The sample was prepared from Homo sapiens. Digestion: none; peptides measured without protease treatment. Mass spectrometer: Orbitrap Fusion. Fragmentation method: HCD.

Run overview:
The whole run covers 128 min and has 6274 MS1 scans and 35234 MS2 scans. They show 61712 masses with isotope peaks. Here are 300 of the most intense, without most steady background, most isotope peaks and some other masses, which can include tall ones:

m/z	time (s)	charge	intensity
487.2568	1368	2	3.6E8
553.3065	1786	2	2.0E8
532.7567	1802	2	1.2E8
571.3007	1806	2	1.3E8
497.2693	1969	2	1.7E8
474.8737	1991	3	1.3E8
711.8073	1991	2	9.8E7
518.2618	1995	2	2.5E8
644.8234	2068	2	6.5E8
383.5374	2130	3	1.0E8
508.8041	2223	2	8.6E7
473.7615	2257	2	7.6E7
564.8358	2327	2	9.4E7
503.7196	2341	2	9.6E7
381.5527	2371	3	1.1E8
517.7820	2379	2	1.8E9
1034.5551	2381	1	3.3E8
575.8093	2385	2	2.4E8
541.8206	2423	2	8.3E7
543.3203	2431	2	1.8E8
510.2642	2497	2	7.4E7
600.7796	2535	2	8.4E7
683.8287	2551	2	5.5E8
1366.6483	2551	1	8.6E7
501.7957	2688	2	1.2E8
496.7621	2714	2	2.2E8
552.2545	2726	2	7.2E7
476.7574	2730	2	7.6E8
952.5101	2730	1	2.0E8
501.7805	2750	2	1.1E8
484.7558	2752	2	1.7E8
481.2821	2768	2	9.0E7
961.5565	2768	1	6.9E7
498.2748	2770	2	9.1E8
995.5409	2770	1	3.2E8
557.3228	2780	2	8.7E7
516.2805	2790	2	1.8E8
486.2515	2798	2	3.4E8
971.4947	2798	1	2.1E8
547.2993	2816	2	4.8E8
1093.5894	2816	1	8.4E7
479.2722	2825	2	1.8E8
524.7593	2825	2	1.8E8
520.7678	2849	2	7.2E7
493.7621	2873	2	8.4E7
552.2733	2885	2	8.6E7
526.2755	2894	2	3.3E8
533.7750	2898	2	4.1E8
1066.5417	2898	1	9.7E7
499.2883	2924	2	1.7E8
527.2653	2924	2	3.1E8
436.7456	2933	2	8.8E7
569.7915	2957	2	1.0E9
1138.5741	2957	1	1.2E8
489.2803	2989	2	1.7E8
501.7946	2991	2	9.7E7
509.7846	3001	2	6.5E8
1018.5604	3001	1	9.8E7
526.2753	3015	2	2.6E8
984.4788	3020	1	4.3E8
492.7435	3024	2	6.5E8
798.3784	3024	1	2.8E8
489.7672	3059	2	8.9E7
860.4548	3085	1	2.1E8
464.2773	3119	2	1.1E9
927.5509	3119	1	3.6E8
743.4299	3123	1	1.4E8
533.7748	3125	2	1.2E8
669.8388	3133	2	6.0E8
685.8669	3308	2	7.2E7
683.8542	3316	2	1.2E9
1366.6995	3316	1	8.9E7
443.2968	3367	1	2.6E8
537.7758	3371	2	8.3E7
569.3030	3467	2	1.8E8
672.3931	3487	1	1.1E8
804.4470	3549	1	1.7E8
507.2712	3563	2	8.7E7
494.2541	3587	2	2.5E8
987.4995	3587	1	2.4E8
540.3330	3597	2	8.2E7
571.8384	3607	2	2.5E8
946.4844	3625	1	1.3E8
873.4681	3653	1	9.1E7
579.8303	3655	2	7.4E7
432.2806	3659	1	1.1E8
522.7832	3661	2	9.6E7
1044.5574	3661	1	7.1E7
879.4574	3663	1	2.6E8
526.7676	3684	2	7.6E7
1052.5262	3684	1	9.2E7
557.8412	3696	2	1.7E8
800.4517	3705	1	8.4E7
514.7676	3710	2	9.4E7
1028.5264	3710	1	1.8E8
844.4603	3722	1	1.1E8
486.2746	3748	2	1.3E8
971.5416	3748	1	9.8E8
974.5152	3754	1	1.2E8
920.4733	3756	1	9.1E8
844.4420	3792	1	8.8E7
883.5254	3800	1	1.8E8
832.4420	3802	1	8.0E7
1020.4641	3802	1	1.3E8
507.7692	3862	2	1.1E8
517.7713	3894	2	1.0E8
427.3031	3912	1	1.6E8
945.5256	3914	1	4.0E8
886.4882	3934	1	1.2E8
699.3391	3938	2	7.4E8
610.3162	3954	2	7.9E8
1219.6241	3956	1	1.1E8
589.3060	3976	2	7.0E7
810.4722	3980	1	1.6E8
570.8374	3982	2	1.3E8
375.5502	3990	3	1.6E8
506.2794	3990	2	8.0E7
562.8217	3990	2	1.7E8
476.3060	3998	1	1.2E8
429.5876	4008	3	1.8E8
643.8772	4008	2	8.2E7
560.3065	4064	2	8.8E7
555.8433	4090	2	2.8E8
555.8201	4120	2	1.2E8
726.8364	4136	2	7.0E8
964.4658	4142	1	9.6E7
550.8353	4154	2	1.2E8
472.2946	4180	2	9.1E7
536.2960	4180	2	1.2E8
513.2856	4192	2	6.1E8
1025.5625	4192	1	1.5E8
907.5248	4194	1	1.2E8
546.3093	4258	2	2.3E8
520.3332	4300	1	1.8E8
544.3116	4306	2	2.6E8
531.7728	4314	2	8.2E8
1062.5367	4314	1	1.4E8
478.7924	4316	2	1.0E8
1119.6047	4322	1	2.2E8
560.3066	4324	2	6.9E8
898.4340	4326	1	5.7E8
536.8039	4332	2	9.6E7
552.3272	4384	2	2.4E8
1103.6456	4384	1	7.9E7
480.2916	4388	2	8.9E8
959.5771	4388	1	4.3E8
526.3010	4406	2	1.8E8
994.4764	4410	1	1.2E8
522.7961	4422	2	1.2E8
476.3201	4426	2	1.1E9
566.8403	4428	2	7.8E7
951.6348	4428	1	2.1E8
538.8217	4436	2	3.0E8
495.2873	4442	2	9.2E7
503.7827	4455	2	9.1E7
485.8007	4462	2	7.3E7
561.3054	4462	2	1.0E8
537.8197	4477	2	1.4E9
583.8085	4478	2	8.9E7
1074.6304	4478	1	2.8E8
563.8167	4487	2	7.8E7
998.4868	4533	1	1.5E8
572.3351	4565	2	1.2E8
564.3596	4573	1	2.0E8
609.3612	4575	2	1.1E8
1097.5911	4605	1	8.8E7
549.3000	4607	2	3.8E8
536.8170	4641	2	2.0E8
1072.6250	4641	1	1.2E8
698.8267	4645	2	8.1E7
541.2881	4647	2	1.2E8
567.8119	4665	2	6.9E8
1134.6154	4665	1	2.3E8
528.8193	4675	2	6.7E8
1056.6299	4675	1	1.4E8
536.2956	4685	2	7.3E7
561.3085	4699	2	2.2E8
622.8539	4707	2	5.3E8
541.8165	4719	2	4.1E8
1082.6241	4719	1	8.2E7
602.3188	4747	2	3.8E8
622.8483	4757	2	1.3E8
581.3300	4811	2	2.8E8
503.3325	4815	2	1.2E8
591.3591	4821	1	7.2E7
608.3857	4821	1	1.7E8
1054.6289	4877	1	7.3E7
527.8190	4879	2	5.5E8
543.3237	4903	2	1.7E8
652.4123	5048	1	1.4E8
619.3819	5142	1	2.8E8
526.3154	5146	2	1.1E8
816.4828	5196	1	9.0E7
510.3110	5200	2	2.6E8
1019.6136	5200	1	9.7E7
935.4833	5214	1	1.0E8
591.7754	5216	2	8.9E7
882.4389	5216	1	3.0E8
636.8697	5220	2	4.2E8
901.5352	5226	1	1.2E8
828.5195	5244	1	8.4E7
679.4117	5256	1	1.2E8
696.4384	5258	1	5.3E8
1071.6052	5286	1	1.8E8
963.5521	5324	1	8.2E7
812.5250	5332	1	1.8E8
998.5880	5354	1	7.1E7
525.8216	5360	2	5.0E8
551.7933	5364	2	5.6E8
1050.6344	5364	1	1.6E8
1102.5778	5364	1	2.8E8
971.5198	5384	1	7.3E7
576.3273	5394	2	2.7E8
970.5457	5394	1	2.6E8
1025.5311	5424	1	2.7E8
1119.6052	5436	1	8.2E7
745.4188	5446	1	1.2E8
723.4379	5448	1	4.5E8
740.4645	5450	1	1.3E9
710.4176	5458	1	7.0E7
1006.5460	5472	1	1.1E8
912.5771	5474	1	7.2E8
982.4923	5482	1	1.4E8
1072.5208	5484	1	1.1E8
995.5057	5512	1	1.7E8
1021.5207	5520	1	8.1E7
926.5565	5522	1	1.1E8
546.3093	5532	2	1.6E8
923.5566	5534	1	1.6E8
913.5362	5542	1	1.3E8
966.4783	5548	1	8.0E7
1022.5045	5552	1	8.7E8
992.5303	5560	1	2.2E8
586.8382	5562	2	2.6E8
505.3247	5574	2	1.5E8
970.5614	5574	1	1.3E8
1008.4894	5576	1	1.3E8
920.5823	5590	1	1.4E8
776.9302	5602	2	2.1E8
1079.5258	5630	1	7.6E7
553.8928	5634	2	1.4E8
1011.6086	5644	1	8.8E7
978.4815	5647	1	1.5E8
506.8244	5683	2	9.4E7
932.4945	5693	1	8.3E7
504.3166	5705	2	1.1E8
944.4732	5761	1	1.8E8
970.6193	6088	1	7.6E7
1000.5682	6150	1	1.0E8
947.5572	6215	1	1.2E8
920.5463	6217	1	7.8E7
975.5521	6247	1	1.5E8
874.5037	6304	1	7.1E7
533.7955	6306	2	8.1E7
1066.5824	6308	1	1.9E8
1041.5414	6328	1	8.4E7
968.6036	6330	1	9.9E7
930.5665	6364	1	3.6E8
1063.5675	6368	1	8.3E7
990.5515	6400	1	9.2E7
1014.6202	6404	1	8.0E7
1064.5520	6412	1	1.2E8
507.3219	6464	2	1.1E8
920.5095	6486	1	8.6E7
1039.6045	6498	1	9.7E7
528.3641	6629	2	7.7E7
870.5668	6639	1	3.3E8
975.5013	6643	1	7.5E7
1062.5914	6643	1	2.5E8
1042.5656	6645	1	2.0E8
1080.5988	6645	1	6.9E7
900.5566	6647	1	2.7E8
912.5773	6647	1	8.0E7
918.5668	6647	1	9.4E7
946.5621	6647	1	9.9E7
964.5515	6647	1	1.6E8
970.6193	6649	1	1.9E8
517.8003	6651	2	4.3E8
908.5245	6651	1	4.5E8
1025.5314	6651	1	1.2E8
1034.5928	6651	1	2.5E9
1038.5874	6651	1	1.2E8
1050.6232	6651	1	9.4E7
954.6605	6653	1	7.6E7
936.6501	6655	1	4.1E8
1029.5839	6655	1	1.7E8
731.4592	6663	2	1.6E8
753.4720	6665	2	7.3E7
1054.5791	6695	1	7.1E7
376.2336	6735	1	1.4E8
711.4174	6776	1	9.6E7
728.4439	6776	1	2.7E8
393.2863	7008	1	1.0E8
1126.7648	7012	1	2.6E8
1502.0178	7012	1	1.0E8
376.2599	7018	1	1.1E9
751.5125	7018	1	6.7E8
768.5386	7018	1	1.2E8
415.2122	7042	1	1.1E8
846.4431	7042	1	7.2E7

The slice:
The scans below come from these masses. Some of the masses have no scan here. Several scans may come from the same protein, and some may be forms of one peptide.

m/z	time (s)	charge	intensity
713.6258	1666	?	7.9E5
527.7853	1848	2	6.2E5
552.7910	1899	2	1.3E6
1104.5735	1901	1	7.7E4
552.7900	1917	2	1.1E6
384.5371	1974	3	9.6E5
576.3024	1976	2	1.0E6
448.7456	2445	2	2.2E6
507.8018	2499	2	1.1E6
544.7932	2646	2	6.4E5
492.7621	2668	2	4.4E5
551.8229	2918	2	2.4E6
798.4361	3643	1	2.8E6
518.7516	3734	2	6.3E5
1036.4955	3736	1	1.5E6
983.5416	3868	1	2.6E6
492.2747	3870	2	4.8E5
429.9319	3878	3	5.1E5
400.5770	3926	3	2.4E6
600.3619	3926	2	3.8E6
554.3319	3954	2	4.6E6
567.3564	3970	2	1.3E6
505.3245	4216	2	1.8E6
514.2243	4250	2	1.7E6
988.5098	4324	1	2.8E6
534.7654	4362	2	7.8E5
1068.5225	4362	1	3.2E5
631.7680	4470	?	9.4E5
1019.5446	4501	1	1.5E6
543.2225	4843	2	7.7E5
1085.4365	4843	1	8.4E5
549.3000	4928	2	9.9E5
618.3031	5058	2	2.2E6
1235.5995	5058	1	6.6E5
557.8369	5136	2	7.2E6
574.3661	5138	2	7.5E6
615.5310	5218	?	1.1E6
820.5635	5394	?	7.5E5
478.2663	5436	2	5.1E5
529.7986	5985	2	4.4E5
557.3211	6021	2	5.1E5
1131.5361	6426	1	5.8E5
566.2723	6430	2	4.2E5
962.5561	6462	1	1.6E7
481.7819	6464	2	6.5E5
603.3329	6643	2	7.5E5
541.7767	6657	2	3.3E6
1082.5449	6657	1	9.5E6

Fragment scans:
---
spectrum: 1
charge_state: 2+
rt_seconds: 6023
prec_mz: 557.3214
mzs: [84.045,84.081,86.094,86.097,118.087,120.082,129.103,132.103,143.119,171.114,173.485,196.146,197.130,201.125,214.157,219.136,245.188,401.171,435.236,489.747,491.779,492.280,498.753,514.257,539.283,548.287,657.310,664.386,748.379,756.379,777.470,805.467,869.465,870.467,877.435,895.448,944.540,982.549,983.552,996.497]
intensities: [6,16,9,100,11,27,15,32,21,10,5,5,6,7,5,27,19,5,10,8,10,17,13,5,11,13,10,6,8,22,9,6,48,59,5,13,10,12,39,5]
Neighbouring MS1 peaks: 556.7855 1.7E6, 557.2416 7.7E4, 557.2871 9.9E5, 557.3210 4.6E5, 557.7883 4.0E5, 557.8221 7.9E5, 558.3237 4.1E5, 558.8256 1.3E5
Matched peaks: 132.103: y1, 245.188: y2, 657.310: b5, 756.379: b6, 869.465: b7, 435.236: b7(2+), 982.549: b8, 491.779: b8(2+), 805.467: b7-CH4SO, 84.045: a1, 197.130: a2, 86.097: L/I immonium
Possible sequences:
#1 (-17.03)-QLM(+15.99)REVLLL: 0.99
Source protein: E3 ubiquitin-protein ligase DTX3L (DTX3L, Q8TDB6)

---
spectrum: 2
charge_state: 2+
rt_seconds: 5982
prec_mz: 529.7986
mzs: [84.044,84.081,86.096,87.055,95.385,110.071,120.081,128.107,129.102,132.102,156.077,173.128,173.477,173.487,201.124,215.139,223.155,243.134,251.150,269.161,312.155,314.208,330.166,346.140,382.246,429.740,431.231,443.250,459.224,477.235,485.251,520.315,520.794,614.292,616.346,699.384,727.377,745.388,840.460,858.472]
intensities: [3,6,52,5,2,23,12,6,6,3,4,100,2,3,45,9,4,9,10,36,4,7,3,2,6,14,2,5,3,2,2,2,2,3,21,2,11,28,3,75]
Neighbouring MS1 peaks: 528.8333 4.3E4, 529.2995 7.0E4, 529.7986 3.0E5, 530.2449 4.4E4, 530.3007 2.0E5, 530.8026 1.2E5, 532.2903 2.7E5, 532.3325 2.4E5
Matched peaks: 132.102: y1, 269.161: y2, 382.246: y3, 616.346: y5, 745.388: y6, 858.472: y7, 429.740: y7(2+), 201.124: b2, 314.208: b3, 443.250: b4, 251.150: y2-H2O, 727.377: y6-H2O, 840.460: y7-H2O, 173.128: a2, 520.794: precursor-H2O(2+), 215.139: int(LE-CO), 243.134: int(LE), 312.155: int(LES-H2O), 330.166: int(LES), 477.235: int(LESF), 485.251: int(SFIH), 84.044: E-H2O immonium, 86.096: L/I immonium, 110.071: H immonium, 120.081: F immonium
Possible sequences:
#1 SILESFIHL: 0.95
Source protein: Protein furry homolog-like (FRYL, O94915)

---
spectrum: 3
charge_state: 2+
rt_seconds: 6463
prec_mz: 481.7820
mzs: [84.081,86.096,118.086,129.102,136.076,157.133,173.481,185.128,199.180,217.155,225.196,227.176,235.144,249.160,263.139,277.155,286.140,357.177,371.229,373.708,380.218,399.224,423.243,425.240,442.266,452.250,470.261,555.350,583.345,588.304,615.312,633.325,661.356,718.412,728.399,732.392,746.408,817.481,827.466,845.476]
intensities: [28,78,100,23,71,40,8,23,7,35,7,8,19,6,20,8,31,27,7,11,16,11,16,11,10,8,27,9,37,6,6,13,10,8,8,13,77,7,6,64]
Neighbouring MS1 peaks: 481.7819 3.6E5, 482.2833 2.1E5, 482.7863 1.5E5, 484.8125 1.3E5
Matched peaks: 118.086: y1, 217.155: y2, 380.218: y3, 185.128: b2, 357.177: b4, 470.261: b5, 583.345: b6, 746.408: b7, 845.476: b8, 452.250: b5-H2O, 728.399: b7-H2O, 827.466: b8-H2O, 157.133: a2, 442.266: a5, 555.350: a6, 718.412: a7, 817.481: a8, 199.180: int(LI-CO), 227.176: int(LI), 235.144: int(YV-CO), 249.160: int(IY-CO), 263.139: int(YV), 277.155: int(IY), 286.140: int(LGD), 399.224: int(LGDL), 86.096: L/I immonium, 136.076: Y immonium
Possible sequences:
#1 ALGDLIYVV: 0.99
Source protein: Endothelin-1 receptor (EDNRA, P25101)

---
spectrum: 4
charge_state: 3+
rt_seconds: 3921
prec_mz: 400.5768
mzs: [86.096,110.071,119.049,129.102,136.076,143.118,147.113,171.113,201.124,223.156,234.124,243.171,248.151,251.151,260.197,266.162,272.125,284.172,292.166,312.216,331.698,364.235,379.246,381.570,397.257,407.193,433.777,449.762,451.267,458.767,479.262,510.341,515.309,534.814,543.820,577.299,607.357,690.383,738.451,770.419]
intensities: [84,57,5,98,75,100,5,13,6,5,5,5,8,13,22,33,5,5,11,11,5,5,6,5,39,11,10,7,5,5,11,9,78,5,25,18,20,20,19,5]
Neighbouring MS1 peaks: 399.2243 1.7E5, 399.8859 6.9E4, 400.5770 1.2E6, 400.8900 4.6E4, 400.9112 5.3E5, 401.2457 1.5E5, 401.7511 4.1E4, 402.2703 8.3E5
Matched peaks: 260.197: y2, 397.257: y3, 510.341: y4, 312.216: y5(2+), 738.451: y6, 433.777: y7(2+), 515.309: y8(2+), 381.570: y9(3+), 171.113: b2, 577.299: b5, 690.383: b6, 534.814: b9(2+), 243.171: y2-NH3, 379.246: y3-H2O, 143.118: a2, 223.156: int(LH-CO), 251.151: int(LH), 266.162: int(HK), 292.166: int(YK), 364.235: int(LLH), 407.193: int(YKD), 479.262: int(DLLH), 86.096: L/I immonium, 110.071: H immonium, 136.076: Y immonium
Possible sequences:
#1 GLYKDLLHKI: 0.99
Source protein: Sodium-dependent phosphate transporter 2 (SLC20A2, Q08357)

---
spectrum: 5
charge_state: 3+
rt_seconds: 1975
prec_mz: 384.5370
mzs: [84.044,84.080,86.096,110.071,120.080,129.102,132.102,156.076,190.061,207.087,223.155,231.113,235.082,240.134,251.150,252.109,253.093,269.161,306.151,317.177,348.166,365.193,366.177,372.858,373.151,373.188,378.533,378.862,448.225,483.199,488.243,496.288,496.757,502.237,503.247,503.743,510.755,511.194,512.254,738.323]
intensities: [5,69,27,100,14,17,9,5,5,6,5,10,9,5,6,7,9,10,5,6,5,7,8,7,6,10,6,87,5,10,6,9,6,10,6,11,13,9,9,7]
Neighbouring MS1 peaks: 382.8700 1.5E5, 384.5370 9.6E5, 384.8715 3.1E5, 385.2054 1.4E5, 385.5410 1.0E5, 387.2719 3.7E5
Matched peaks: 132.102: y1, 269.161: y2, 496.288: y4, 317.177: y5(2+), 448.225: y7(2+), 512.254: y8(2+), 510.755: b8(2+), 251.150: y2-H2O, 365.193: y3-H2O, 366.177: y3-NH3, 503.247: y8-H2O(2+), 503.743: y8-NH3(2+), 240.134: b2-NH3, 120.080: b2-H2O(2+), 378.533: precursor-H2O(3+), 378.862: precursor-NH3(3+), 252.109: int(NH), 253.093: int(DH), 84.044: Q-NH3 immonium, 84.080: K-NH3 immonium, 86.096: L/I immonium, 110.071: H immonium
Possible sequences:
#1 KQFDHLNHL: 0.99
Source protein: Nucleobindin-2 (NUCB2, P80303)

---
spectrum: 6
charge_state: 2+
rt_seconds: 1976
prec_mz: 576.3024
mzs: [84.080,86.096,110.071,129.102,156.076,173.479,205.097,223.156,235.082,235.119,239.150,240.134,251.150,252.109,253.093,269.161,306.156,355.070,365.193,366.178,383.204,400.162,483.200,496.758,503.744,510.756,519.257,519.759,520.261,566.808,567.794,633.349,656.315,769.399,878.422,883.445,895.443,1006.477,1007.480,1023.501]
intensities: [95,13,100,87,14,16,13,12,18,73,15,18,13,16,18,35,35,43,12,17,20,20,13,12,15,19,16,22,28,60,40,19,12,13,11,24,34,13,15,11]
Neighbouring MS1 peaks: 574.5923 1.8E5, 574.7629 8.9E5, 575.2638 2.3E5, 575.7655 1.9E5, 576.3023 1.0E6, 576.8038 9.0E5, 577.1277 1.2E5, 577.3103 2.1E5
Matched peaks: 269.161: y2, 383.204: y3, 633.349: y5, 895.443: y7, 1023.501: y8, 519.257: b4, 656.315: b5, 769.399: b6, 883.445: b7, 510.756: b8(2+), 251.150: y2-H2O, 365.193: y3-H2O, 366.178: y3-NH3, 878.422: y7-NH3, 1006.477: y8-NH3, 503.744: y8-NH3(2+), 239.150: b2-H2O, 240.134: b2-NH3, 567.794: precursor-NH3(2+), 252.109: int(NH), 253.093: int(DH), 400.162: int(FDH), 84.080: K-NH3 immonium, 86.096: L/I immonium, 110.071: H immonium, 1007.480: y8-NH3 iso1
Possible sequences:
#1 KQFDHLNHL: 0.99
Source protein: Nucleobindin-2 (NUCB2, P80303)

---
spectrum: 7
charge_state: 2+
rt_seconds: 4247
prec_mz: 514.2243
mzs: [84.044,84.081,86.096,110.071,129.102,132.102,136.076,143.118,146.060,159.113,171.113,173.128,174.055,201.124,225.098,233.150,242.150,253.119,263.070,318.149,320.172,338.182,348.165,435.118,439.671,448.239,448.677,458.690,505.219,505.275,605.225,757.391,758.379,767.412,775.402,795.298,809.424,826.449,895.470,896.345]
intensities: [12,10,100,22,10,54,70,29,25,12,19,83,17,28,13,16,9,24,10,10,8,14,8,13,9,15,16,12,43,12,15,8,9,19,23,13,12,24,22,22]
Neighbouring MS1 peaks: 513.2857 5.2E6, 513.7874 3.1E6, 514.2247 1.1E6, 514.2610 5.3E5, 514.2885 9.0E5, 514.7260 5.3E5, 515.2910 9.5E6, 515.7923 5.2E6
Matched peaks: -
Possible sequences: no reliable match

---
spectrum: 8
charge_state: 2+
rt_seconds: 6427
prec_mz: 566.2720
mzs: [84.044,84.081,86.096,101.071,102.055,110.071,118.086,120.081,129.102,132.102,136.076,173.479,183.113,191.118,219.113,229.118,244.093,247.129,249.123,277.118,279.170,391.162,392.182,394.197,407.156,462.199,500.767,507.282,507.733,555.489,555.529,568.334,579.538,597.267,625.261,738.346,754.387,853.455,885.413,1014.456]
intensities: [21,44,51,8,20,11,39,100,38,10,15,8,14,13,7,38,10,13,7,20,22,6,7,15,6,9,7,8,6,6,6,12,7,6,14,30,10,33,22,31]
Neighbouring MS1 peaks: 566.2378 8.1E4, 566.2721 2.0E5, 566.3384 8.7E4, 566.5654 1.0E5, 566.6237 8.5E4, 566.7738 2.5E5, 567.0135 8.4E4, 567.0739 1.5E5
Matched peaks: 118.086: y1, 247.129: y2, 394.197: y3, 507.282: y4, 219.113: b2, 462.199: b4, 625.261: b5, 738.346: b6, 885.413: b7, 1014.456: b8, 229.118: y2-H2O, 191.118: a2, 597.267: a5, 244.093: int(QD), 249.123: int(FE-CO), 277.118: int(FE), 391.162: int(FQD), 392.182: int(DYL), 407.156: int(QDY), 84.044: E-H2O immonium, 86.096: L/I immonium, 101.071: Q immonium, 102.055: E immonium, 120.081: F immonium, 136.076: Y immonium
Possible sequences:
#1 AFQDYLFEV: 0.99
Source protein: Protein MIS12 homolog (MIS12, Q9H081)

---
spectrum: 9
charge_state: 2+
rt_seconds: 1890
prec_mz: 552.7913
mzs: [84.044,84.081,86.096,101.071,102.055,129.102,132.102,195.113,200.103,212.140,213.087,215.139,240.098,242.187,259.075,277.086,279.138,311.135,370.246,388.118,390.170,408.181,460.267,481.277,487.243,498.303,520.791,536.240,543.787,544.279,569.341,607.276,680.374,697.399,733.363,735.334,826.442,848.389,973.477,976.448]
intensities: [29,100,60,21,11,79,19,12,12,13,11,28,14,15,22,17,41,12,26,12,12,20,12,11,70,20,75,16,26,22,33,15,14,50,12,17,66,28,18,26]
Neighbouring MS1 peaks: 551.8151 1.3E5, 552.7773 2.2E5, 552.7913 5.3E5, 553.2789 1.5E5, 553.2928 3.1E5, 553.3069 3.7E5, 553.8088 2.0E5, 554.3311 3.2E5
Matched peaks: 132.102: y1, 279.138: y2, 408.181: y3, 536.240: y4, 607.276: y5, 735.334: y6, 242.187: b2, 370.246: b3, 498.303: b4, 569.341: b5, 697.399: b6, 826.442: b7, 973.477: b8, 487.243: b8(2+), 215.139: y2-CH4SO, 390.170: y3-H2O, 481.277: b4-NH3, 680.374: b6-NH3, 520.791: precursor-CH4SO(2+), 543.787: precursor-H2O(2+), 544.279: precursor-NH3(2+), 200.103: int(QA), 259.075: int(EM(+15.99)-H2O), 277.086: int(EM(+15.99)), 84.044: E-H2O immonium, 84.081: K-NH3 immonium, 86.096: L/I immonium, 101.071: Q immonium, 102.055: E immonium
Possible sequences:
#1 KLQQAQEM(+15.99)L: 0.99
Source protein: Alpha-taxilin (TXLNA, P40222)

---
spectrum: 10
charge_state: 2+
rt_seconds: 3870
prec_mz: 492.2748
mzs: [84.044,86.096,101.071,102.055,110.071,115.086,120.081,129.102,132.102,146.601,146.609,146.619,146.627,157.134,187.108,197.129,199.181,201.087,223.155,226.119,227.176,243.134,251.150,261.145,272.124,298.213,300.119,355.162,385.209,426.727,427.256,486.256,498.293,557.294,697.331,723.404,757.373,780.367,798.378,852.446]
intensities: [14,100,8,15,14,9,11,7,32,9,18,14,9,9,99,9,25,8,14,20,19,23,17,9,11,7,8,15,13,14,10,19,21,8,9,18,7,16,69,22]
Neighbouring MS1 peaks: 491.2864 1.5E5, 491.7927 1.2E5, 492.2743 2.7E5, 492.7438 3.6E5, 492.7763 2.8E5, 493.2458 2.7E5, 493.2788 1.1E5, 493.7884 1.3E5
Matched peaks: 132.102: y1, 261.145: y2, 486.256: y4, 557.294: y5, 757.373: y7, 227.176: b2, 298.213: b3, 427.256: b4, 498.293: b5, 723.404: b7, 852.446: b8, 243.134: y2-H2O, 199.181: a2, 201.087: int(AE), 226.119: int(PQ), 272.124: int(AEA), 355.162: int(PQE), 385.209: int(IAEA), 84.044: E-H2O immonium, 86.096: L/I immonium, 101.071: Q immonium, 102.055: E immonium
Possible sequences:
#1 IIAEAPQEL: 0.99
Source protein: RNA polymerase II-associated protein 1 (RPAP1, Q9BWH6)

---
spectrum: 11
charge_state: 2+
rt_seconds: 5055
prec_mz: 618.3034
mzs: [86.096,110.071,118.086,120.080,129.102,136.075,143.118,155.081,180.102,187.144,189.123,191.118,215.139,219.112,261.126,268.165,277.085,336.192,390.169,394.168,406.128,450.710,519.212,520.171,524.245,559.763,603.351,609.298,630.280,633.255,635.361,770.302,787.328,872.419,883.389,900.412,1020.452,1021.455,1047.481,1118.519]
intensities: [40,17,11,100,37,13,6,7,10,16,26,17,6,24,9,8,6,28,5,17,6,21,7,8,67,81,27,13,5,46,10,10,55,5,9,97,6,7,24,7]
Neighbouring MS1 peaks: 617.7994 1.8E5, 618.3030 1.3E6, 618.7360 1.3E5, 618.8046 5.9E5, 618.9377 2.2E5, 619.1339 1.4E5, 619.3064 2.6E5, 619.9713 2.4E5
Matched peaks: 118.086: y1, 189.123: y2, 336.192: y3, 603.351: y6, 261.126: b2, 390.169: b3, 519.212: b4, 633.255: b5, 787.328: b7, 900.412: b8, 1047.481: b9, 1118.519: b10, 770.302: b7-NH3, 883.389: b8-NH3, 872.419: a8, 609.298: precursor-H2O(2+), 155.081: int(PG), 191.118: int(FA-CO), 219.112: int(FA), 268.165: int(PGI), 277.085: int(M(+15.99)E), 406.128: int(M(+15.99)EE), 520.171: int(M(+15.99)EEN), 86.096: L/I immonium, 120.080: F immonium
Possible sequences:
#1 IM(+15.99)EENPGIFAV: 0.99
Source protein: Serine palmitoyltransferase 1 (SPTLC1, O15269)

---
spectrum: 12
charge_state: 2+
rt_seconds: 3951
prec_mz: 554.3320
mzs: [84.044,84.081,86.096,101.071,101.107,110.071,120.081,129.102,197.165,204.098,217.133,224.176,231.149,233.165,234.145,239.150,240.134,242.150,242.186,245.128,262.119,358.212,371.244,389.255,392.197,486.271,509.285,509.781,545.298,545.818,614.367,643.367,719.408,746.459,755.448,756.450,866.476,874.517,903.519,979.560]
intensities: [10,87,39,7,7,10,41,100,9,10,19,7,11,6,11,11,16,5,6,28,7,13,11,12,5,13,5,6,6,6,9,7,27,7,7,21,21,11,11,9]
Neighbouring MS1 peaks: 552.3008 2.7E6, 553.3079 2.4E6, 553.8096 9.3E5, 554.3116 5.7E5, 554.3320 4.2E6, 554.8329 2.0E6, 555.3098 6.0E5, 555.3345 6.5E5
Matched peaks: 234.145: y2, 719.408: y6, 866.476: y7, 979.560: y8, 242.186: b2, 389.255: b3, 746.459: b6, 874.517: b7, 224.176: b2-H2O, 371.244: b3-H2O, 101.107: a1, 545.818: precursor-NH3(2+), 358.212: int(LFP), 392.197: int(FPF), 486.271: int(PFLQ), 614.367: int(PFLQK), 84.044: Q-NH3 immonium, 84.081: K-NH3 immonium, 86.096: L/I immonium, 101.071: Q immonium, 120.081: F immonium
Possible sequences:
#1 KLFPFLQKS: 0.99
Source protein: Endothelin-1 receptor (EDNRA, P25101)

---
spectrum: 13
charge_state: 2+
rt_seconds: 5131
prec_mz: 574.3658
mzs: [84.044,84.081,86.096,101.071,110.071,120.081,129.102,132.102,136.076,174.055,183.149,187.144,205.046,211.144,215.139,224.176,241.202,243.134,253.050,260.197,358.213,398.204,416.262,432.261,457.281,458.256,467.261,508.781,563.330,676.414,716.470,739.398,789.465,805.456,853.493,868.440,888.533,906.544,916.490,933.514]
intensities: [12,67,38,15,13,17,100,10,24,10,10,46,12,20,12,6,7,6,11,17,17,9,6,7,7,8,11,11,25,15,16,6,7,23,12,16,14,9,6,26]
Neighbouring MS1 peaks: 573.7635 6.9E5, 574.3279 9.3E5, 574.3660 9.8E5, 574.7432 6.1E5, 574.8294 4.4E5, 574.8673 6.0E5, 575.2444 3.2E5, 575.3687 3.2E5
Matched peaks: -
Possible sequences: no confident match
Several fragments fit a peptide of similar m/z: TLQEIFQRL, 2+, precursor 574.33. Ions: 132.102: y1, 215.139: b2, 416.262: y3, 563.330: y4, 676.414: y5, 805.456: y6, 933.514: y7

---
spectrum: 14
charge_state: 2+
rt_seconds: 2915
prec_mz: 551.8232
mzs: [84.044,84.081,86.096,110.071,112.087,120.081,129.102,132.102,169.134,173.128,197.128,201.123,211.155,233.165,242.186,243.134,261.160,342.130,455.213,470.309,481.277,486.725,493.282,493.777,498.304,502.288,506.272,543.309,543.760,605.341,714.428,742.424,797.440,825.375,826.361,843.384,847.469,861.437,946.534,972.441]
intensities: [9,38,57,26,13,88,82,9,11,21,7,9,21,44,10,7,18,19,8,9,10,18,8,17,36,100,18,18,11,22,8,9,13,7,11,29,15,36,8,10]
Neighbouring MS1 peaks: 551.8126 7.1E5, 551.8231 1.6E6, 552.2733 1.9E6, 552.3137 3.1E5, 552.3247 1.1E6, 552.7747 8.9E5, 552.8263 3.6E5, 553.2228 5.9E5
Matched peaks: 605.341: y5, 847.469: y7, 946.534: y8, 498.304: b4, 742.424: b6, 493.282: b8(2+), 481.277: b4-NH3, 470.309: a4, 714.428: a6, 543.309: precursor-NH3(2+), 84.044: E-H2O immonium, 86.096: L/I immonium, 112.087: R-NH3 immonium, 120.081: F immonium
Possible sequences:
#1 RVIEPFSRV: 0.99
Source protein: 26S proteasome non-ATPase regulatory subunit 11 (PSMD11, O00231)

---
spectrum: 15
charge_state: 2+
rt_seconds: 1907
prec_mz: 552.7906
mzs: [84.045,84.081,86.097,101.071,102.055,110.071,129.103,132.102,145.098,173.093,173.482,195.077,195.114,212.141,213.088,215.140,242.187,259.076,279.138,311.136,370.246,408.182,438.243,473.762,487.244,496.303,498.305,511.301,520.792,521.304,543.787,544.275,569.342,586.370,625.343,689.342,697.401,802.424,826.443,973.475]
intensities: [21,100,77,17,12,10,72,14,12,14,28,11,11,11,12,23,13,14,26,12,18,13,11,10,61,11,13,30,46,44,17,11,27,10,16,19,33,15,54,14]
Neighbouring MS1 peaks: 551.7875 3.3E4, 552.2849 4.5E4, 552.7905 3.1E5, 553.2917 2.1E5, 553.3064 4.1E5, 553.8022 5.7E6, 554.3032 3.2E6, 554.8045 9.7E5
Same precursor as scan 9 and at about the same time. The peaks in common include scan 9's b5, b6, b7, b8, b8(2+), y1, y2 and y3.
Matched peaks: 132.102: y1, 279.138: y2, 408.182: y3, 242.187: b2, 370.246: b3, 498.305: b4, 569.342: b5, 697.401: b6, 826.443: b7, 973.475: b8, 487.244: b8(2+), 215.140: y2-CH4SO, 520.792: precursor-CH4SO(2+), 543.787: precursor-H2O(2+), 544.275: precursor-NH3(2+), 84.045: E-H2O immonium, 84.081: K-NH3 immonium, 86.097: L/I immonium, 101.071: Q immonium, 102.055: E immonium
Possible sequences:
#1 KLQQAQEM(+15.99)L: 0.99
Source protein: Alpha-taxilin (TXLNA, P40222)

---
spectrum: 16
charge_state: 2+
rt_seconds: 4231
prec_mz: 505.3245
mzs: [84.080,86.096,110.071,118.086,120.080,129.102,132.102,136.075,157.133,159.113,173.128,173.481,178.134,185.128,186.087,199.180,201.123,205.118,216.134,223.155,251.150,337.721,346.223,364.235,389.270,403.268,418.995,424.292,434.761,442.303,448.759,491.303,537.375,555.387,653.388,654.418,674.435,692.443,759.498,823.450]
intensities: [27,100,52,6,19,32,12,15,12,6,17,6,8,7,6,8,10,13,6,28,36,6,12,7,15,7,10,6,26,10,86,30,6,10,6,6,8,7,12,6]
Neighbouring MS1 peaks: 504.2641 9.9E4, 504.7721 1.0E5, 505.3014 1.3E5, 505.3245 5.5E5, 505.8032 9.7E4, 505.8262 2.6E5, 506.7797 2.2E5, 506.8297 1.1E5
Matched peaks: 118.086: y1, 205.118: y2, 759.498: y7, 251.150: b2, 364.235: b3, 692.443: b6, 403.268: b7(2+), 346.223: b3-H2O, 674.435: b6-H2O, 337.721: b6-H2O(2+), 223.155: a2, 173.128: int(LS-CO), 201.123: int(LS), 216.134: int(SK), 442.303: int(LLSK), 84.080: K-NH3 immonium, 86.096: L/I immonium, 110.071: H immonium
Possible sequences:
#1 HLLSKLISV: 0.99
Source protein: Protein furry homolog-like (FRYL, O94915)

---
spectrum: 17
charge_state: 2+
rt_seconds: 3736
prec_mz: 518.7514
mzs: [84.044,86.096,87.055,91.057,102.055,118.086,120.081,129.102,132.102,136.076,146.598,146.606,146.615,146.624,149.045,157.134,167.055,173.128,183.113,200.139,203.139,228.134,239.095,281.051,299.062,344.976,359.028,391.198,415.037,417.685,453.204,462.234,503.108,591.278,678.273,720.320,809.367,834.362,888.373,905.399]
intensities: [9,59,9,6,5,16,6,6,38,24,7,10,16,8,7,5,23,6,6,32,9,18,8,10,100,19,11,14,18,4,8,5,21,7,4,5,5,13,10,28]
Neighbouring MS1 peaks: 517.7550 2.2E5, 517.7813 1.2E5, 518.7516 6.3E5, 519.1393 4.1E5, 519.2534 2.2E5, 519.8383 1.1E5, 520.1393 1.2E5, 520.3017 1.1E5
Matched peaks: 132.102: y1, 203.139: y2, 809.367: y7, 228.134: b2, 391.198: b3, 462.234: b4, 591.278: b5, 720.320: b6, 834.362: b7, 905.399: b8, 888.373: b8-NH3, 87.055: a1, 200.139: a2, 84.044: E-H2O immonium, 86.096: L/I immonium, 102.055: E immonium, 136.076: Y immonium
Possible sequences:
#1 NLYAEENAI: 0.99
Source protein: Tumor susceptibility gene 101 protein (TSG101, Q99816)

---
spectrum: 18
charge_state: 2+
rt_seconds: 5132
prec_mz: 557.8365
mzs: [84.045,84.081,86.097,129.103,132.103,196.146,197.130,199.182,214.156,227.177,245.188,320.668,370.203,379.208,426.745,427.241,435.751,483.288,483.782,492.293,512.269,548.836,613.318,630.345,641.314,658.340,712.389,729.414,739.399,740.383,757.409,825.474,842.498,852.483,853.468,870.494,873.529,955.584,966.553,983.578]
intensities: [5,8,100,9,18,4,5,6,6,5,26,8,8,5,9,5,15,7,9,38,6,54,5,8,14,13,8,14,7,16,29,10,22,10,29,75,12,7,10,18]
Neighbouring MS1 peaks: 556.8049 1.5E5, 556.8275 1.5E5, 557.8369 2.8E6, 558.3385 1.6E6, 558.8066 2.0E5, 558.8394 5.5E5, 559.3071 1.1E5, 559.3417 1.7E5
Against scan 1, this peptide measures about 1.03 Da heavier. Recurring here: that scan's y1 and y2. Shifted by that mass, divided by the ion's charge: that scan's b5 to 658.340, b6 to 757.409, b7 to 870.494, b7(2+) to 435.751, b8 to 983.578.
Matched peaks: 132.103: y1, 245.188: y2, 873.529: y7, 658.340: b5, 757.409: b6, 379.208: b6(2+), 870.494: b7, 435.751: b7(2+), 983.578: b8, 492.293: b8(2+), 227.177: y2-H2O, 512.269: b4-NH3, 641.314: b5-NH3, 320.668: b5-H2O(2+), 739.399: b6-H2O, 740.383: b6-NH3, 370.203: b6-H2O(2+), 852.483: b7-H2O, 853.468: b7-NH3, 426.745: b7-H2O(2+), 427.241: b7-NH3(2+), 966.553: b8-NH3, 483.288: b8-H2O(2+), 483.782: b8-NH3(2+), 214.156: a2, 630.345: a5, 729.414: a6, 842.498: a7, 955.584: a8, 548.836: precursor-H2O(2+), 84.045: E-H2O immonium, 86.097: L/I immonium
Possible sequences:
#1 QLMREVLLL: 0.99
Source protein: E3 ubiquitin-protein ligase DTX3L (DTX3L, Q8TDB6)

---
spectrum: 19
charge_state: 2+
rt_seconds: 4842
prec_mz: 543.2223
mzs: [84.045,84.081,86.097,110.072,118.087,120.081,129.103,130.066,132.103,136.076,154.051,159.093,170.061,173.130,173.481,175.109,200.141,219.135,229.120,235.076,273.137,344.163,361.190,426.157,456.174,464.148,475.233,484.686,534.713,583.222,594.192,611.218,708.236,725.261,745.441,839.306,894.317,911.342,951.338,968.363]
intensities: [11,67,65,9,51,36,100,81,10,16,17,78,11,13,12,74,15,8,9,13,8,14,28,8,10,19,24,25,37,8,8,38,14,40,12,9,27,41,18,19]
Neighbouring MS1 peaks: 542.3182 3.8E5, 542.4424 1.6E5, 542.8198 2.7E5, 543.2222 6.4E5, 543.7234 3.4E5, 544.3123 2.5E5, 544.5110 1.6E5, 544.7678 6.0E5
Matched peaks: 118.087: y1, 175.109: y2, 361.190: y3, 475.233: y4, 235.076: b2, 464.148: b4, 611.218: b5, 725.261: b6, 911.342: b7, 968.363: b8, 594.192: b5-NH3, 708.236: b6-NH3, 894.317: b7-NH3, 951.338: b8-NH3, 583.222: a5, 534.713: precursor-NH3(2+), 120.081: F immonium, 159.093: W immonium
Possible sequences:
#1 SM(+15.99)DNFNWGV: 0.99
Source protein: Protein furry homolog-like (FRYL, O94915) (or a close relative)

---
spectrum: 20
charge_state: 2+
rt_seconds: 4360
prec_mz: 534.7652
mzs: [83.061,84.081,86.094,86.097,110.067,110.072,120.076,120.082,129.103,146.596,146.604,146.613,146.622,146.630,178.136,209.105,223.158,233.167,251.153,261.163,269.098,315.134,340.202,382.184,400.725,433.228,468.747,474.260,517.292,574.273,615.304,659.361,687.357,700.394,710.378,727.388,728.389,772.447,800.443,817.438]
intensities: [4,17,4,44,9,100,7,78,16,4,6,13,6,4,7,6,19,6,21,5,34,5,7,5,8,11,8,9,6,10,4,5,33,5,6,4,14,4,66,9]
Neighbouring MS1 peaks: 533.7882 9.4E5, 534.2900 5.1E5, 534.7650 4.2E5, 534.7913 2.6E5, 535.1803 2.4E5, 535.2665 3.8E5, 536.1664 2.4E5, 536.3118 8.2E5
Matched peaks: 269.098: y2, 382.184: y3, 574.273: b5, 687.357: b6, 800.443: b7, 400.725: b7(2+), 474.260: b8(2+), 659.361: a6, 772.447: a7, 233.167: int(IF-CO), 261.163: int(IF), 315.134: int(DQA), 84.081: K-NH3 immonium, 86.097: L/I immonium, 120.082: F immonium
Possible sequences:
#1 KMDQAIIFC: 0.95
Source protein: ATP-dependent RNA helicase DDX1 (DDX1, Q92499)

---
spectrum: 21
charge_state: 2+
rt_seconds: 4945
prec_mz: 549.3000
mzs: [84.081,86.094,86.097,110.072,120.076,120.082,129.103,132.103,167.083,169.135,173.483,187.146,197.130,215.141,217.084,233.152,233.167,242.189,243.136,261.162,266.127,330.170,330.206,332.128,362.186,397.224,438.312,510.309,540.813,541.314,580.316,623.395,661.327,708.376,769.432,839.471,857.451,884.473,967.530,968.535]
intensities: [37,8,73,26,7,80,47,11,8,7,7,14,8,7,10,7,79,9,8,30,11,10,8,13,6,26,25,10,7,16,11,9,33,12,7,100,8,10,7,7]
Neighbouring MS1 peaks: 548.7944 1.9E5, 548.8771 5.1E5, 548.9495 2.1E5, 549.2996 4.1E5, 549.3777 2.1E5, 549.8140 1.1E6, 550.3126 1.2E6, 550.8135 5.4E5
Matched peaks: -
Possible sequences: unidentified

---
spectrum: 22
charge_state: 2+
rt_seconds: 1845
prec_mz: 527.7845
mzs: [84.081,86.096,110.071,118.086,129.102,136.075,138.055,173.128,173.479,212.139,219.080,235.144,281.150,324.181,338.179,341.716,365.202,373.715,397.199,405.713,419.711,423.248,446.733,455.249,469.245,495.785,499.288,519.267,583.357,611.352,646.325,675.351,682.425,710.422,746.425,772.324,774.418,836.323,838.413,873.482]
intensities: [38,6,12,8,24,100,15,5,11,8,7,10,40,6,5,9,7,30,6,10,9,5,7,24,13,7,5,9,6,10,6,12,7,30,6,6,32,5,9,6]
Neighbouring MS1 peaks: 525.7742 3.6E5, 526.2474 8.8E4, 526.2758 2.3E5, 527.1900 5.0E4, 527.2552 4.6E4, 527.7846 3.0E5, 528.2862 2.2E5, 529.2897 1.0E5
Matched peaks: 118.086: y1, 281.150: y2, 675.351: b6, 338.179: b6(2+), 774.418: b7, 469.245: b8(2+), 212.139: b2-CH4SO, 611.352: b6-CH4SO, 710.422: b7-CH4SO, 873.482: b8-CH4SO, 746.425: a7, 495.785: precursor-CH4SO(2+), 84.081: K-NH3 immonium, 136.075: Y immonium
Possible sequences:
#1 KM(+15.99)KDGVVYV: 0.99
Source protein: AMP deaminase 1 (AMPD1, P23109)

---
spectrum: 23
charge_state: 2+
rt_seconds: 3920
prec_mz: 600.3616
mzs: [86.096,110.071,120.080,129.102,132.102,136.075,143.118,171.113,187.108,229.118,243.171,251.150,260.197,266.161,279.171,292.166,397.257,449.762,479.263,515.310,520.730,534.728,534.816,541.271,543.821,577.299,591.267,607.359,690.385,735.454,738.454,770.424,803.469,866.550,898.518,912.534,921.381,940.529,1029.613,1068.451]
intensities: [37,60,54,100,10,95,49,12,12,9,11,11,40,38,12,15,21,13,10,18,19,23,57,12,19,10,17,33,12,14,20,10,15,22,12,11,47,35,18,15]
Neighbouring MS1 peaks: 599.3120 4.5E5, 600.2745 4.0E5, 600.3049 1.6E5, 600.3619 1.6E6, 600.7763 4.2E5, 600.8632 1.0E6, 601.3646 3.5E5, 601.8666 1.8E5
The same neutral mass as scan 4, at another charge and at about the same time. The peaks in common include scan 4's b2, b5, b6, b9(2+), y2, y3, y6 and y8(2+).
Matched peaks: 132.102: y1, 260.197: y2, 397.257: y3, 738.454: y6, 866.550: y7, 1029.613: y8, 515.310: y8(2+), 171.113: b2, 577.299: b5, 690.385: b6, 803.469: b7, 940.529: b8, 534.816: b9(2+), 243.171: y2-NH3, 143.118: a2, 912.534: a8, 229.118: int(DL), 251.150: int(LH), 266.161: int(HK), 292.166: int(YK), 479.263: int(DLLH), 86.096: L/I immonium, 110.071: H immonium, 136.075: Y immonium
Possible sequences:
#1 GLYKDLLHKI: 0.99
Source protein: Sodium-dependent phosphate transporter 2 (SLC20A2, Q08357)

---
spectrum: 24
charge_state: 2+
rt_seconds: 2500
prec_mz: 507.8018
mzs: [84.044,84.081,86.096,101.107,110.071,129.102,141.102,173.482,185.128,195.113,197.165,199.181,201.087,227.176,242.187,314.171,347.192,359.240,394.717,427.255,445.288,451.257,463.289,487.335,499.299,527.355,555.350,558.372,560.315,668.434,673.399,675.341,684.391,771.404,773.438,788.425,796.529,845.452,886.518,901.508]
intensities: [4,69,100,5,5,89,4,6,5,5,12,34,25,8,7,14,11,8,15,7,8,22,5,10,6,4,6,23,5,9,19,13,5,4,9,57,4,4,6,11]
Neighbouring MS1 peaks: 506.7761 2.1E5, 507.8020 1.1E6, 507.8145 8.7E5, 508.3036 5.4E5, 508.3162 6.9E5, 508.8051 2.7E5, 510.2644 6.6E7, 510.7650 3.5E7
Matched peaks: 359.240: y3, 487.335: y4, 558.372: y5, 673.399: y6, 788.425: y7, 394.717: y7(2+), 901.508: y8, 451.257: y8(2+), 227.176: b2, 771.404: y7-NH3, 199.181: a2, 84.081: K-NH3 immonium, 86.096: L/I immonium, 101.107: K immonium
Possible sequences:
#1 LLDDAKARL: 0.99
Source protein: Peroxisomal coenzyme A diphosphatase NUDT7 (NUDT7, P0C024)

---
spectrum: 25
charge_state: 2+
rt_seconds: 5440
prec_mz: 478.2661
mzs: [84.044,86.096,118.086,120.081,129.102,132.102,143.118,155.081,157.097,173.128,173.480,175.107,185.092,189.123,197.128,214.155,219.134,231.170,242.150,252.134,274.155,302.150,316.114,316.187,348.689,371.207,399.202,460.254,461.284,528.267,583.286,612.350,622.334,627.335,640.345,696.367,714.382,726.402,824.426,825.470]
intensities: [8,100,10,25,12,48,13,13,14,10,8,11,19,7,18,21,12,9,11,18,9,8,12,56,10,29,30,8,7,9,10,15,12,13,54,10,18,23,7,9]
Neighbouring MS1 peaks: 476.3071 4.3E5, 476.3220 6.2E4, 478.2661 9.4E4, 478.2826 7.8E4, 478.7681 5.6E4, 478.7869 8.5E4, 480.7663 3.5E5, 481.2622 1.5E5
Matched peaks: 132.102: y1, 219.134: y2, 316.187: y3, 714.382: y7, 242.150: b2, 640.345: b6, 824.426: b8, 696.367: y7-H2O, 622.334: b6-H2O, 214.155: a2, 612.350: a6, 155.081: int(PG), 157.097: int(PS-CO), 185.092: int(PS), 252.134: int(PPG), 302.150: int(PGF), 399.202: int(PPGF), 583.286: int(PPGFPS), 84.044: Q-NH3 immonium, 86.096: L/I immonium, 120.081: F immonium
Possible sequences:
#1 QLPPGFPSI: 0.98
Source protein: Receptor-type tyrosine-protein phosphatase F (PTPRF, P10586)

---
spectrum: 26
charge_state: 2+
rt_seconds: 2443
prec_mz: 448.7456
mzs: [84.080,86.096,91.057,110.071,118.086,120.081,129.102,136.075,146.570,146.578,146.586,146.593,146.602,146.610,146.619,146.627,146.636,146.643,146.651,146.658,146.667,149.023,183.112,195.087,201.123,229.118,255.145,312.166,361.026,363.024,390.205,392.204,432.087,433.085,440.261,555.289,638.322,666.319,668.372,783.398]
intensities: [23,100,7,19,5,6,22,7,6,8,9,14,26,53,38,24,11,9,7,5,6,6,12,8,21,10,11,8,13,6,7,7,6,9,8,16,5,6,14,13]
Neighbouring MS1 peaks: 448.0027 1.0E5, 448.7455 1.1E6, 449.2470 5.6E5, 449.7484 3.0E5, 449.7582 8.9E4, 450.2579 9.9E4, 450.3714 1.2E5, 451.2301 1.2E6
Matched peaks: 118.086: y1, 255.145: y2, 312.166: y3, 440.261: y4, 555.289: y5, 668.372: y6, 783.398: y7, 392.204: y7(2+), 229.118: b2, 390.205: b7(2+), 201.123: a2, 195.087: int(GH), 84.080: K-NH3 immonium, 86.096: L/I immonium, 110.071: H immonium
Possible sequences:
#1 LDIDKGHV: 0.99
Source protein: ATP-dependent RNA helicase DDX1 (DDX1, Q92499)

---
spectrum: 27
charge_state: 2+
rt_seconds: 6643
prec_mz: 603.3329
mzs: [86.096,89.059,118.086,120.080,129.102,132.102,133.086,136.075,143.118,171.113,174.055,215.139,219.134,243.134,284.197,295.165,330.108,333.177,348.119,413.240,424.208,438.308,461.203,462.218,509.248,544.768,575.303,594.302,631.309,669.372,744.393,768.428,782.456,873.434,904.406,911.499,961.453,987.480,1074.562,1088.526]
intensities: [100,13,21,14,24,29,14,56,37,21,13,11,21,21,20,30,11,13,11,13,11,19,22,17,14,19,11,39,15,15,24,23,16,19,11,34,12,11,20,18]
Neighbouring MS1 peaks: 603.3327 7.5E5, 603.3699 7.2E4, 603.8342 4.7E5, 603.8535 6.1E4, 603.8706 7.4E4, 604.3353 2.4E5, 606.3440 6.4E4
Matched peaks: 132.102: y1, 295.165: y2, 424.208: y3, 669.372: b5, 782.456: b6, 911.499: b7, 1074.562: b8, 86.096: L/I immonium, 136.075: Y immonium
Possible sequences:
#1 LLQQWIEYI: 0.98
Source protein: Cullin-4B (CUL4B, Q13620)

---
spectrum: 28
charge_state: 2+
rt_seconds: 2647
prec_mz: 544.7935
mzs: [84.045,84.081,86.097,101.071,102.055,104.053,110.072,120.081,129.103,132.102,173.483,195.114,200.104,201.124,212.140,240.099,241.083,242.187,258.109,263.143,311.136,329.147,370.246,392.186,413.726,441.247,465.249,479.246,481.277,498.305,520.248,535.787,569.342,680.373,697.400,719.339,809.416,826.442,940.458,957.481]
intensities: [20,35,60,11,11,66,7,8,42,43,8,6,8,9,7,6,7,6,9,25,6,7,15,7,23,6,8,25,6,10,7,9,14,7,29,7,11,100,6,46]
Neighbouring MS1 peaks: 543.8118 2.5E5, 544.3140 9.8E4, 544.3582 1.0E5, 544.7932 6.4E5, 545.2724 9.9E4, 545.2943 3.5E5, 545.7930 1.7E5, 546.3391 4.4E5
Compared with scan 15, the neutral mass is about 15.99 Da lighter. Shared peaks include that scan's b2, b3, b4, b5, b6, b7 and y1. Shifted by that mass, divided by the ion's charge: that scan's b8 to 957.481, b8(2+) to 479.246, y2 to 263.143, y3 to 392.186.
Matched peaks: 132.102: y1, 263.143: y2, 392.186: y3, 520.248: y4, 719.339: y6, 242.187: b2, 370.246: b3, 498.305: b4, 569.342: b5, 697.400: b6, 826.442: b7, 413.726: b7(2+), 957.481: b8, 479.246: b8(2+), 481.277: b4-NH3, 680.373: b6-NH3, 809.416: b7-NH3, 940.458: b8-NH3, 535.787: precursor-H2O(2+), 200.104: int(QA), 240.099: int(QE-H2O), 258.109: int(QE), 311.136: int(AQE-H2O), 329.147: int(AQE), 441.247: int(LQQA), 84.045: E-H2O immonium, 84.081: K-NH3 immonium, 86.097: L/I immonium, 101.071: Q immonium, 102.055: E immonium, 104.053: M immonium
Possible sequences:
#1 KLQQAQEML: 0.99
Source protein: Alpha-taxilin (TXLNA, P40222)

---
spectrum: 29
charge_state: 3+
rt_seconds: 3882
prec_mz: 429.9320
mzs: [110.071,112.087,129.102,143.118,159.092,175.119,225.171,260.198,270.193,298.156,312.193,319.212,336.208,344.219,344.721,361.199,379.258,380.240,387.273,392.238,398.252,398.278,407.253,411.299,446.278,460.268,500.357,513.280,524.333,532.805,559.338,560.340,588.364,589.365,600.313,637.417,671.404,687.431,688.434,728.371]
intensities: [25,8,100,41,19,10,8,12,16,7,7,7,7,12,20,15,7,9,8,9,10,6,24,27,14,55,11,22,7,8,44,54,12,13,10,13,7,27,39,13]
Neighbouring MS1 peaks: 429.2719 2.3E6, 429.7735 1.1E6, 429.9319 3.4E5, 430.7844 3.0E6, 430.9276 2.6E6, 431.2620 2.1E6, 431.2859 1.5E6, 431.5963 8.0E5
Matched peaks: 500.357: y4, 637.417: y5, 319.212: y5(2+), 270.193: b2, 407.253: b3, 379.258: a3, 110.071: H immonium, 112.087: R-NH3 immonium
Possible sequences:
#1 RLHPFHVIRI: 0.90
Source protein: Ribosomal protein uL16-like (RPL10L, Q96L21) (or a close relative)
Apparently also in the isolation window: RLQDSQLWKL, 3+, precursor 429.58. Ions: 260.198: y2, 398.252: b3, 446.278: y3, 513.280: b4, 600.313: b5, 728.371: b6

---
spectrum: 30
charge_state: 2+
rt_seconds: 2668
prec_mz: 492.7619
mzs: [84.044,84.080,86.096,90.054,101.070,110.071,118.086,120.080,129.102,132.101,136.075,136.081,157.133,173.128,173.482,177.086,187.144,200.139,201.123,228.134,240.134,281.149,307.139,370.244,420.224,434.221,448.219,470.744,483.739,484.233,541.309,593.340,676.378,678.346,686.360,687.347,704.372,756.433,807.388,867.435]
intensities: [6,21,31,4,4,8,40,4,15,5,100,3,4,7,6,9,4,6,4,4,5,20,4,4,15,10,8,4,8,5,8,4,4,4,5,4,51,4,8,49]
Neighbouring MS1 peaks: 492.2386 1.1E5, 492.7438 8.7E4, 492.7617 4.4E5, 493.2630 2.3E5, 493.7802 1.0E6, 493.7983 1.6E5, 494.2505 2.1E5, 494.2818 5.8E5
Matched peaks: 118.086: y1, 281.149: y2, 370.244: b3, 541.309: b6, 704.372: b7, 867.435: b8, 434.221: b8(2+), 240.134: b2-NH3, 686.360: b7-H2O, 687.347: b7-NH3, 676.378: a7, 228.134: int(LGG), 84.044: Q-NH3 immonium, 84.080: K-NH3 immonium, 86.096: L/I immonium, 101.070: Q immonium, 136.075: Y immonium
Possible sequences:
#1 KQLGGGYYV: 0.99
Source protein: Deoxynucleoside triphosphate triphosphohydrolase SAMHD1 (SAMHD1, Q9Y3Z3)

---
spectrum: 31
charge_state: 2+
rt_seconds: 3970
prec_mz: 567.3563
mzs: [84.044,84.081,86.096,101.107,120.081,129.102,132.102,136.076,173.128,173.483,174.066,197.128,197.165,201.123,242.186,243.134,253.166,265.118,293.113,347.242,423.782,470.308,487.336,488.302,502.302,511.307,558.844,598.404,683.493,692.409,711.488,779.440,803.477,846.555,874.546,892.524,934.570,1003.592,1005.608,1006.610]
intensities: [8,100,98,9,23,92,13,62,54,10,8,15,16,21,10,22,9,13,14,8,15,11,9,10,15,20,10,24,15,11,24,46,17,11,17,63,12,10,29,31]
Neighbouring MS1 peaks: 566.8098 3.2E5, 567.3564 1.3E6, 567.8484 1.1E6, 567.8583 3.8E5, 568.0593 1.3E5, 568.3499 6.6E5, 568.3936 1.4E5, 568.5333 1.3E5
Matched peaks: 132.102: y1, 692.409: y5, 779.440: y6, 892.524: y7, 1005.608: y8, 242.186: b2, 101.107: a1, 558.844: precursor-NH3(2+), 84.044: Q-NH3 immonium, 84.081: K-NH3 immonium, 86.096: L/I immonium, 136.076: Y immonium, 1006.610: y8 iso1
Possible sequences:
#1 KLLSYIQRL: 0.95
Source protein: Deoxynucleoside triphosphate triphosphohydrolase SAMHD1 (SAMHD1, Q9Y3Z3)
Apparently also in the isolation window: SLLRKIYEI, 2+, precursor 567.85. Ions: 201.123: b2, 470.308: b4, 598.404: b5, 711.488: b6, 874.546: b7, 934.570: y7, 1003.592: b8

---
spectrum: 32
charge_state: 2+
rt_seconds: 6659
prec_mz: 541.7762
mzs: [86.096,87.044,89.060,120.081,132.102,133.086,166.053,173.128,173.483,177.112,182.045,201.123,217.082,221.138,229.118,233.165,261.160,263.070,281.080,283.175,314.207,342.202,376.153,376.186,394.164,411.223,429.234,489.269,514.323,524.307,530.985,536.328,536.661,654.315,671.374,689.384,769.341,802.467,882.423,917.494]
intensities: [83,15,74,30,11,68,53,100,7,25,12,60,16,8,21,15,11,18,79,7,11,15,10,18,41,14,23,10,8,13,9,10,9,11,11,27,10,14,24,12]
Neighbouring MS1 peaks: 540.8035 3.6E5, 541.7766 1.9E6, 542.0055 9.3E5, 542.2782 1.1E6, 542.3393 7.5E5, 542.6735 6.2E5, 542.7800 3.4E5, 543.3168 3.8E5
Matched peaks: 166.053: y1, 281.080: y2, 394.164: y3, 654.315: y5, 769.341: y6, 882.423: y7, 201.123: b2, 314.207: b3, 429.234: b4, 689.384: b6, 802.467: b7, 917.494: b8, 217.082: y2-CH4SO, 263.070: y2-H2O, 376.153: y3-H2O, 411.223: b4-H2O, 524.307: b5-H2O, 671.374: b6-H2O, 173.128: a2, 229.118: int(LD), 233.165: int(LF-CO), 261.160: int(LF), 342.202: int(LLD), 376.186: int(DLF), 489.269: int(LDLF), 86.096: L/I immonium, 120.081: F immonium
Possible sequences:
#1 SLLDLFLDM(+15.99): 0.99
Source protein: 26S proteasome non-ATPase regulatory subunit 11 (PSMD11, O00231)

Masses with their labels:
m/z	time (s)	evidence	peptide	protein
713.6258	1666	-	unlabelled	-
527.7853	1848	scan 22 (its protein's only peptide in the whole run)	KM(+15.99)KDGVVYV	AMPD1 (rests on one peptide)
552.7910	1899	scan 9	KLQQAQEM(+15.99)L	TXLNA
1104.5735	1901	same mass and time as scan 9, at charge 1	KLQQAQEM(+15.99)L	TXLNA
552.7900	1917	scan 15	KLQQAQEM(+15.99)L	TXLNA
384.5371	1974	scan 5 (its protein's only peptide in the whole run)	KQFDHLNHL	NUCB2 (rests on one peptide)
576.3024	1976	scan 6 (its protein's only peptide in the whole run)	KQFDHLNHL	NUCB2 (rests on one peptide)
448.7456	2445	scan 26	LDIDKGHV	DDX1
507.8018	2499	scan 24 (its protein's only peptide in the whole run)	LLDDAKARL	NUDT7 (rests on one peptide)
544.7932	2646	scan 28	KLQQAQEML	TXLNA
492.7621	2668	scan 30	KQLGGGYYV	SAMHD1
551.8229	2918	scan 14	RVIEPFSRV	PSMD11
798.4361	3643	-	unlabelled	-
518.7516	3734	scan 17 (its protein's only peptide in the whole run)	NLYAEENAI	TSG101 (rests on one peptide)
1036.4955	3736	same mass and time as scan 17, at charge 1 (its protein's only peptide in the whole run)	NLYAEENAI	TSG101 (rests on one peptide)
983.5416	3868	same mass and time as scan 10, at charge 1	IIAEAPQEL	RPAP1
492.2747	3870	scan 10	IIAEAPQEL	RPAP1
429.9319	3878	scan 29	RLHPFHVIRI	RPL10L (or a close relative)
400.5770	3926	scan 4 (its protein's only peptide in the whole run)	GLYKDLLHKI	SLC20A2 (rests on one peptide)
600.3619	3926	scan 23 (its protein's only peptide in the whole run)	GLYKDLLHKI	SLC20A2 (rests on one peptide)
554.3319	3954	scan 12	KLFPFLQKS	EDNRA
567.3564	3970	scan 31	KLLSYIQRL	SAMHD1
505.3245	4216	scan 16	HLLSKLISV	FRYL
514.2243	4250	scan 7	unlabelled	-
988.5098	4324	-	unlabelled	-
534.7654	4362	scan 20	KMDQAIIFC	DDX1
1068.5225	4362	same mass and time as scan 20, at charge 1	KMDQAIIFC	DDX1
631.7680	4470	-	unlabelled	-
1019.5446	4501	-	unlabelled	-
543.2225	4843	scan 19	SM(+15.99)DNFNWGV	FRYL (or a close relative)
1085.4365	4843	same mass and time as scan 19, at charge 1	SM(+15.99)DNFNWGV	FRYL (or a close relative)
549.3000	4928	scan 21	unlabelled	-
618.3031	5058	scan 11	IM(+15.99)EENPGIFAV	SPTLC1
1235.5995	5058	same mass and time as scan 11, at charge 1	IM(+15.99)EENPGIFAV	SPTLC1
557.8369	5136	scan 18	QLMREVLLL	DTX3L
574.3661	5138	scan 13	unlabelled	-
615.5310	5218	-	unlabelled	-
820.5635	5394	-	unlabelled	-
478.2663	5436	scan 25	QLPPGFPSI	PTPRF
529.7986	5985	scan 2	SILESFIHL	FRYL
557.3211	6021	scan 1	(-17.03)-QLM(+15.99)REVLLL	DTX3L
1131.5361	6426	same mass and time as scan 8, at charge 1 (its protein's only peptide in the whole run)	AFQDYLFEV	MIS12 (rests on one peptide)
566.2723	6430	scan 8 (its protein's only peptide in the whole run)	AFQDYLFEV	MIS12 (rests on one peptide)
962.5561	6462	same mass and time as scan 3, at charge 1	ALGDLIYVV	EDNRA
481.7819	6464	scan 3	ALGDLIYVV	EDNRA
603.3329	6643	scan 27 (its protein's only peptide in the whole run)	LLQQWIEYI	CUL4B (rests on one peptide)
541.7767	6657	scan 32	SLLDLFLDM(+15.99)	PSMD11
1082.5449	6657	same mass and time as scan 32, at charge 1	SLLDLFLDM(+15.99)	PSMD11

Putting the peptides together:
- Scans 2, 16 and 19: 3 peptides of Protein furry homolog-like (FRYL, O94915). These scans cover residues 740-748, 2078-2086 and 2442-2450 of its 3013 residues. 1 of the peptides could also come from a close relative.
- Scans 3 and 12: 2 peptides of Endothelin-1 receptor (EDNRA, P25101). These scans cover residues 123-131 and 159-167 of its 427 residues.
- Scans 14 and 32: 2 peptides of 26S proteasome non-ATPase regulatory subunit 11 (PSMD11, O00231). These scans cover residues 91-99 and 337-345 of its 422 residues.
- Scans 20 and 26: 2 peptides of ATP-dependent RNA helicase DDX1 (DDX1, Q92499). These scans cover residues 196-203 and 505-513 of its 740 residues.
- Scans 30 and 31: 2 peptides of Deoxynucleoside triphosphate triphosphohydrolase SAMHD1 (SAMHD1, Q9Y3Z3). These scans cover residues 99-107 and 148-156 of its 626 residues.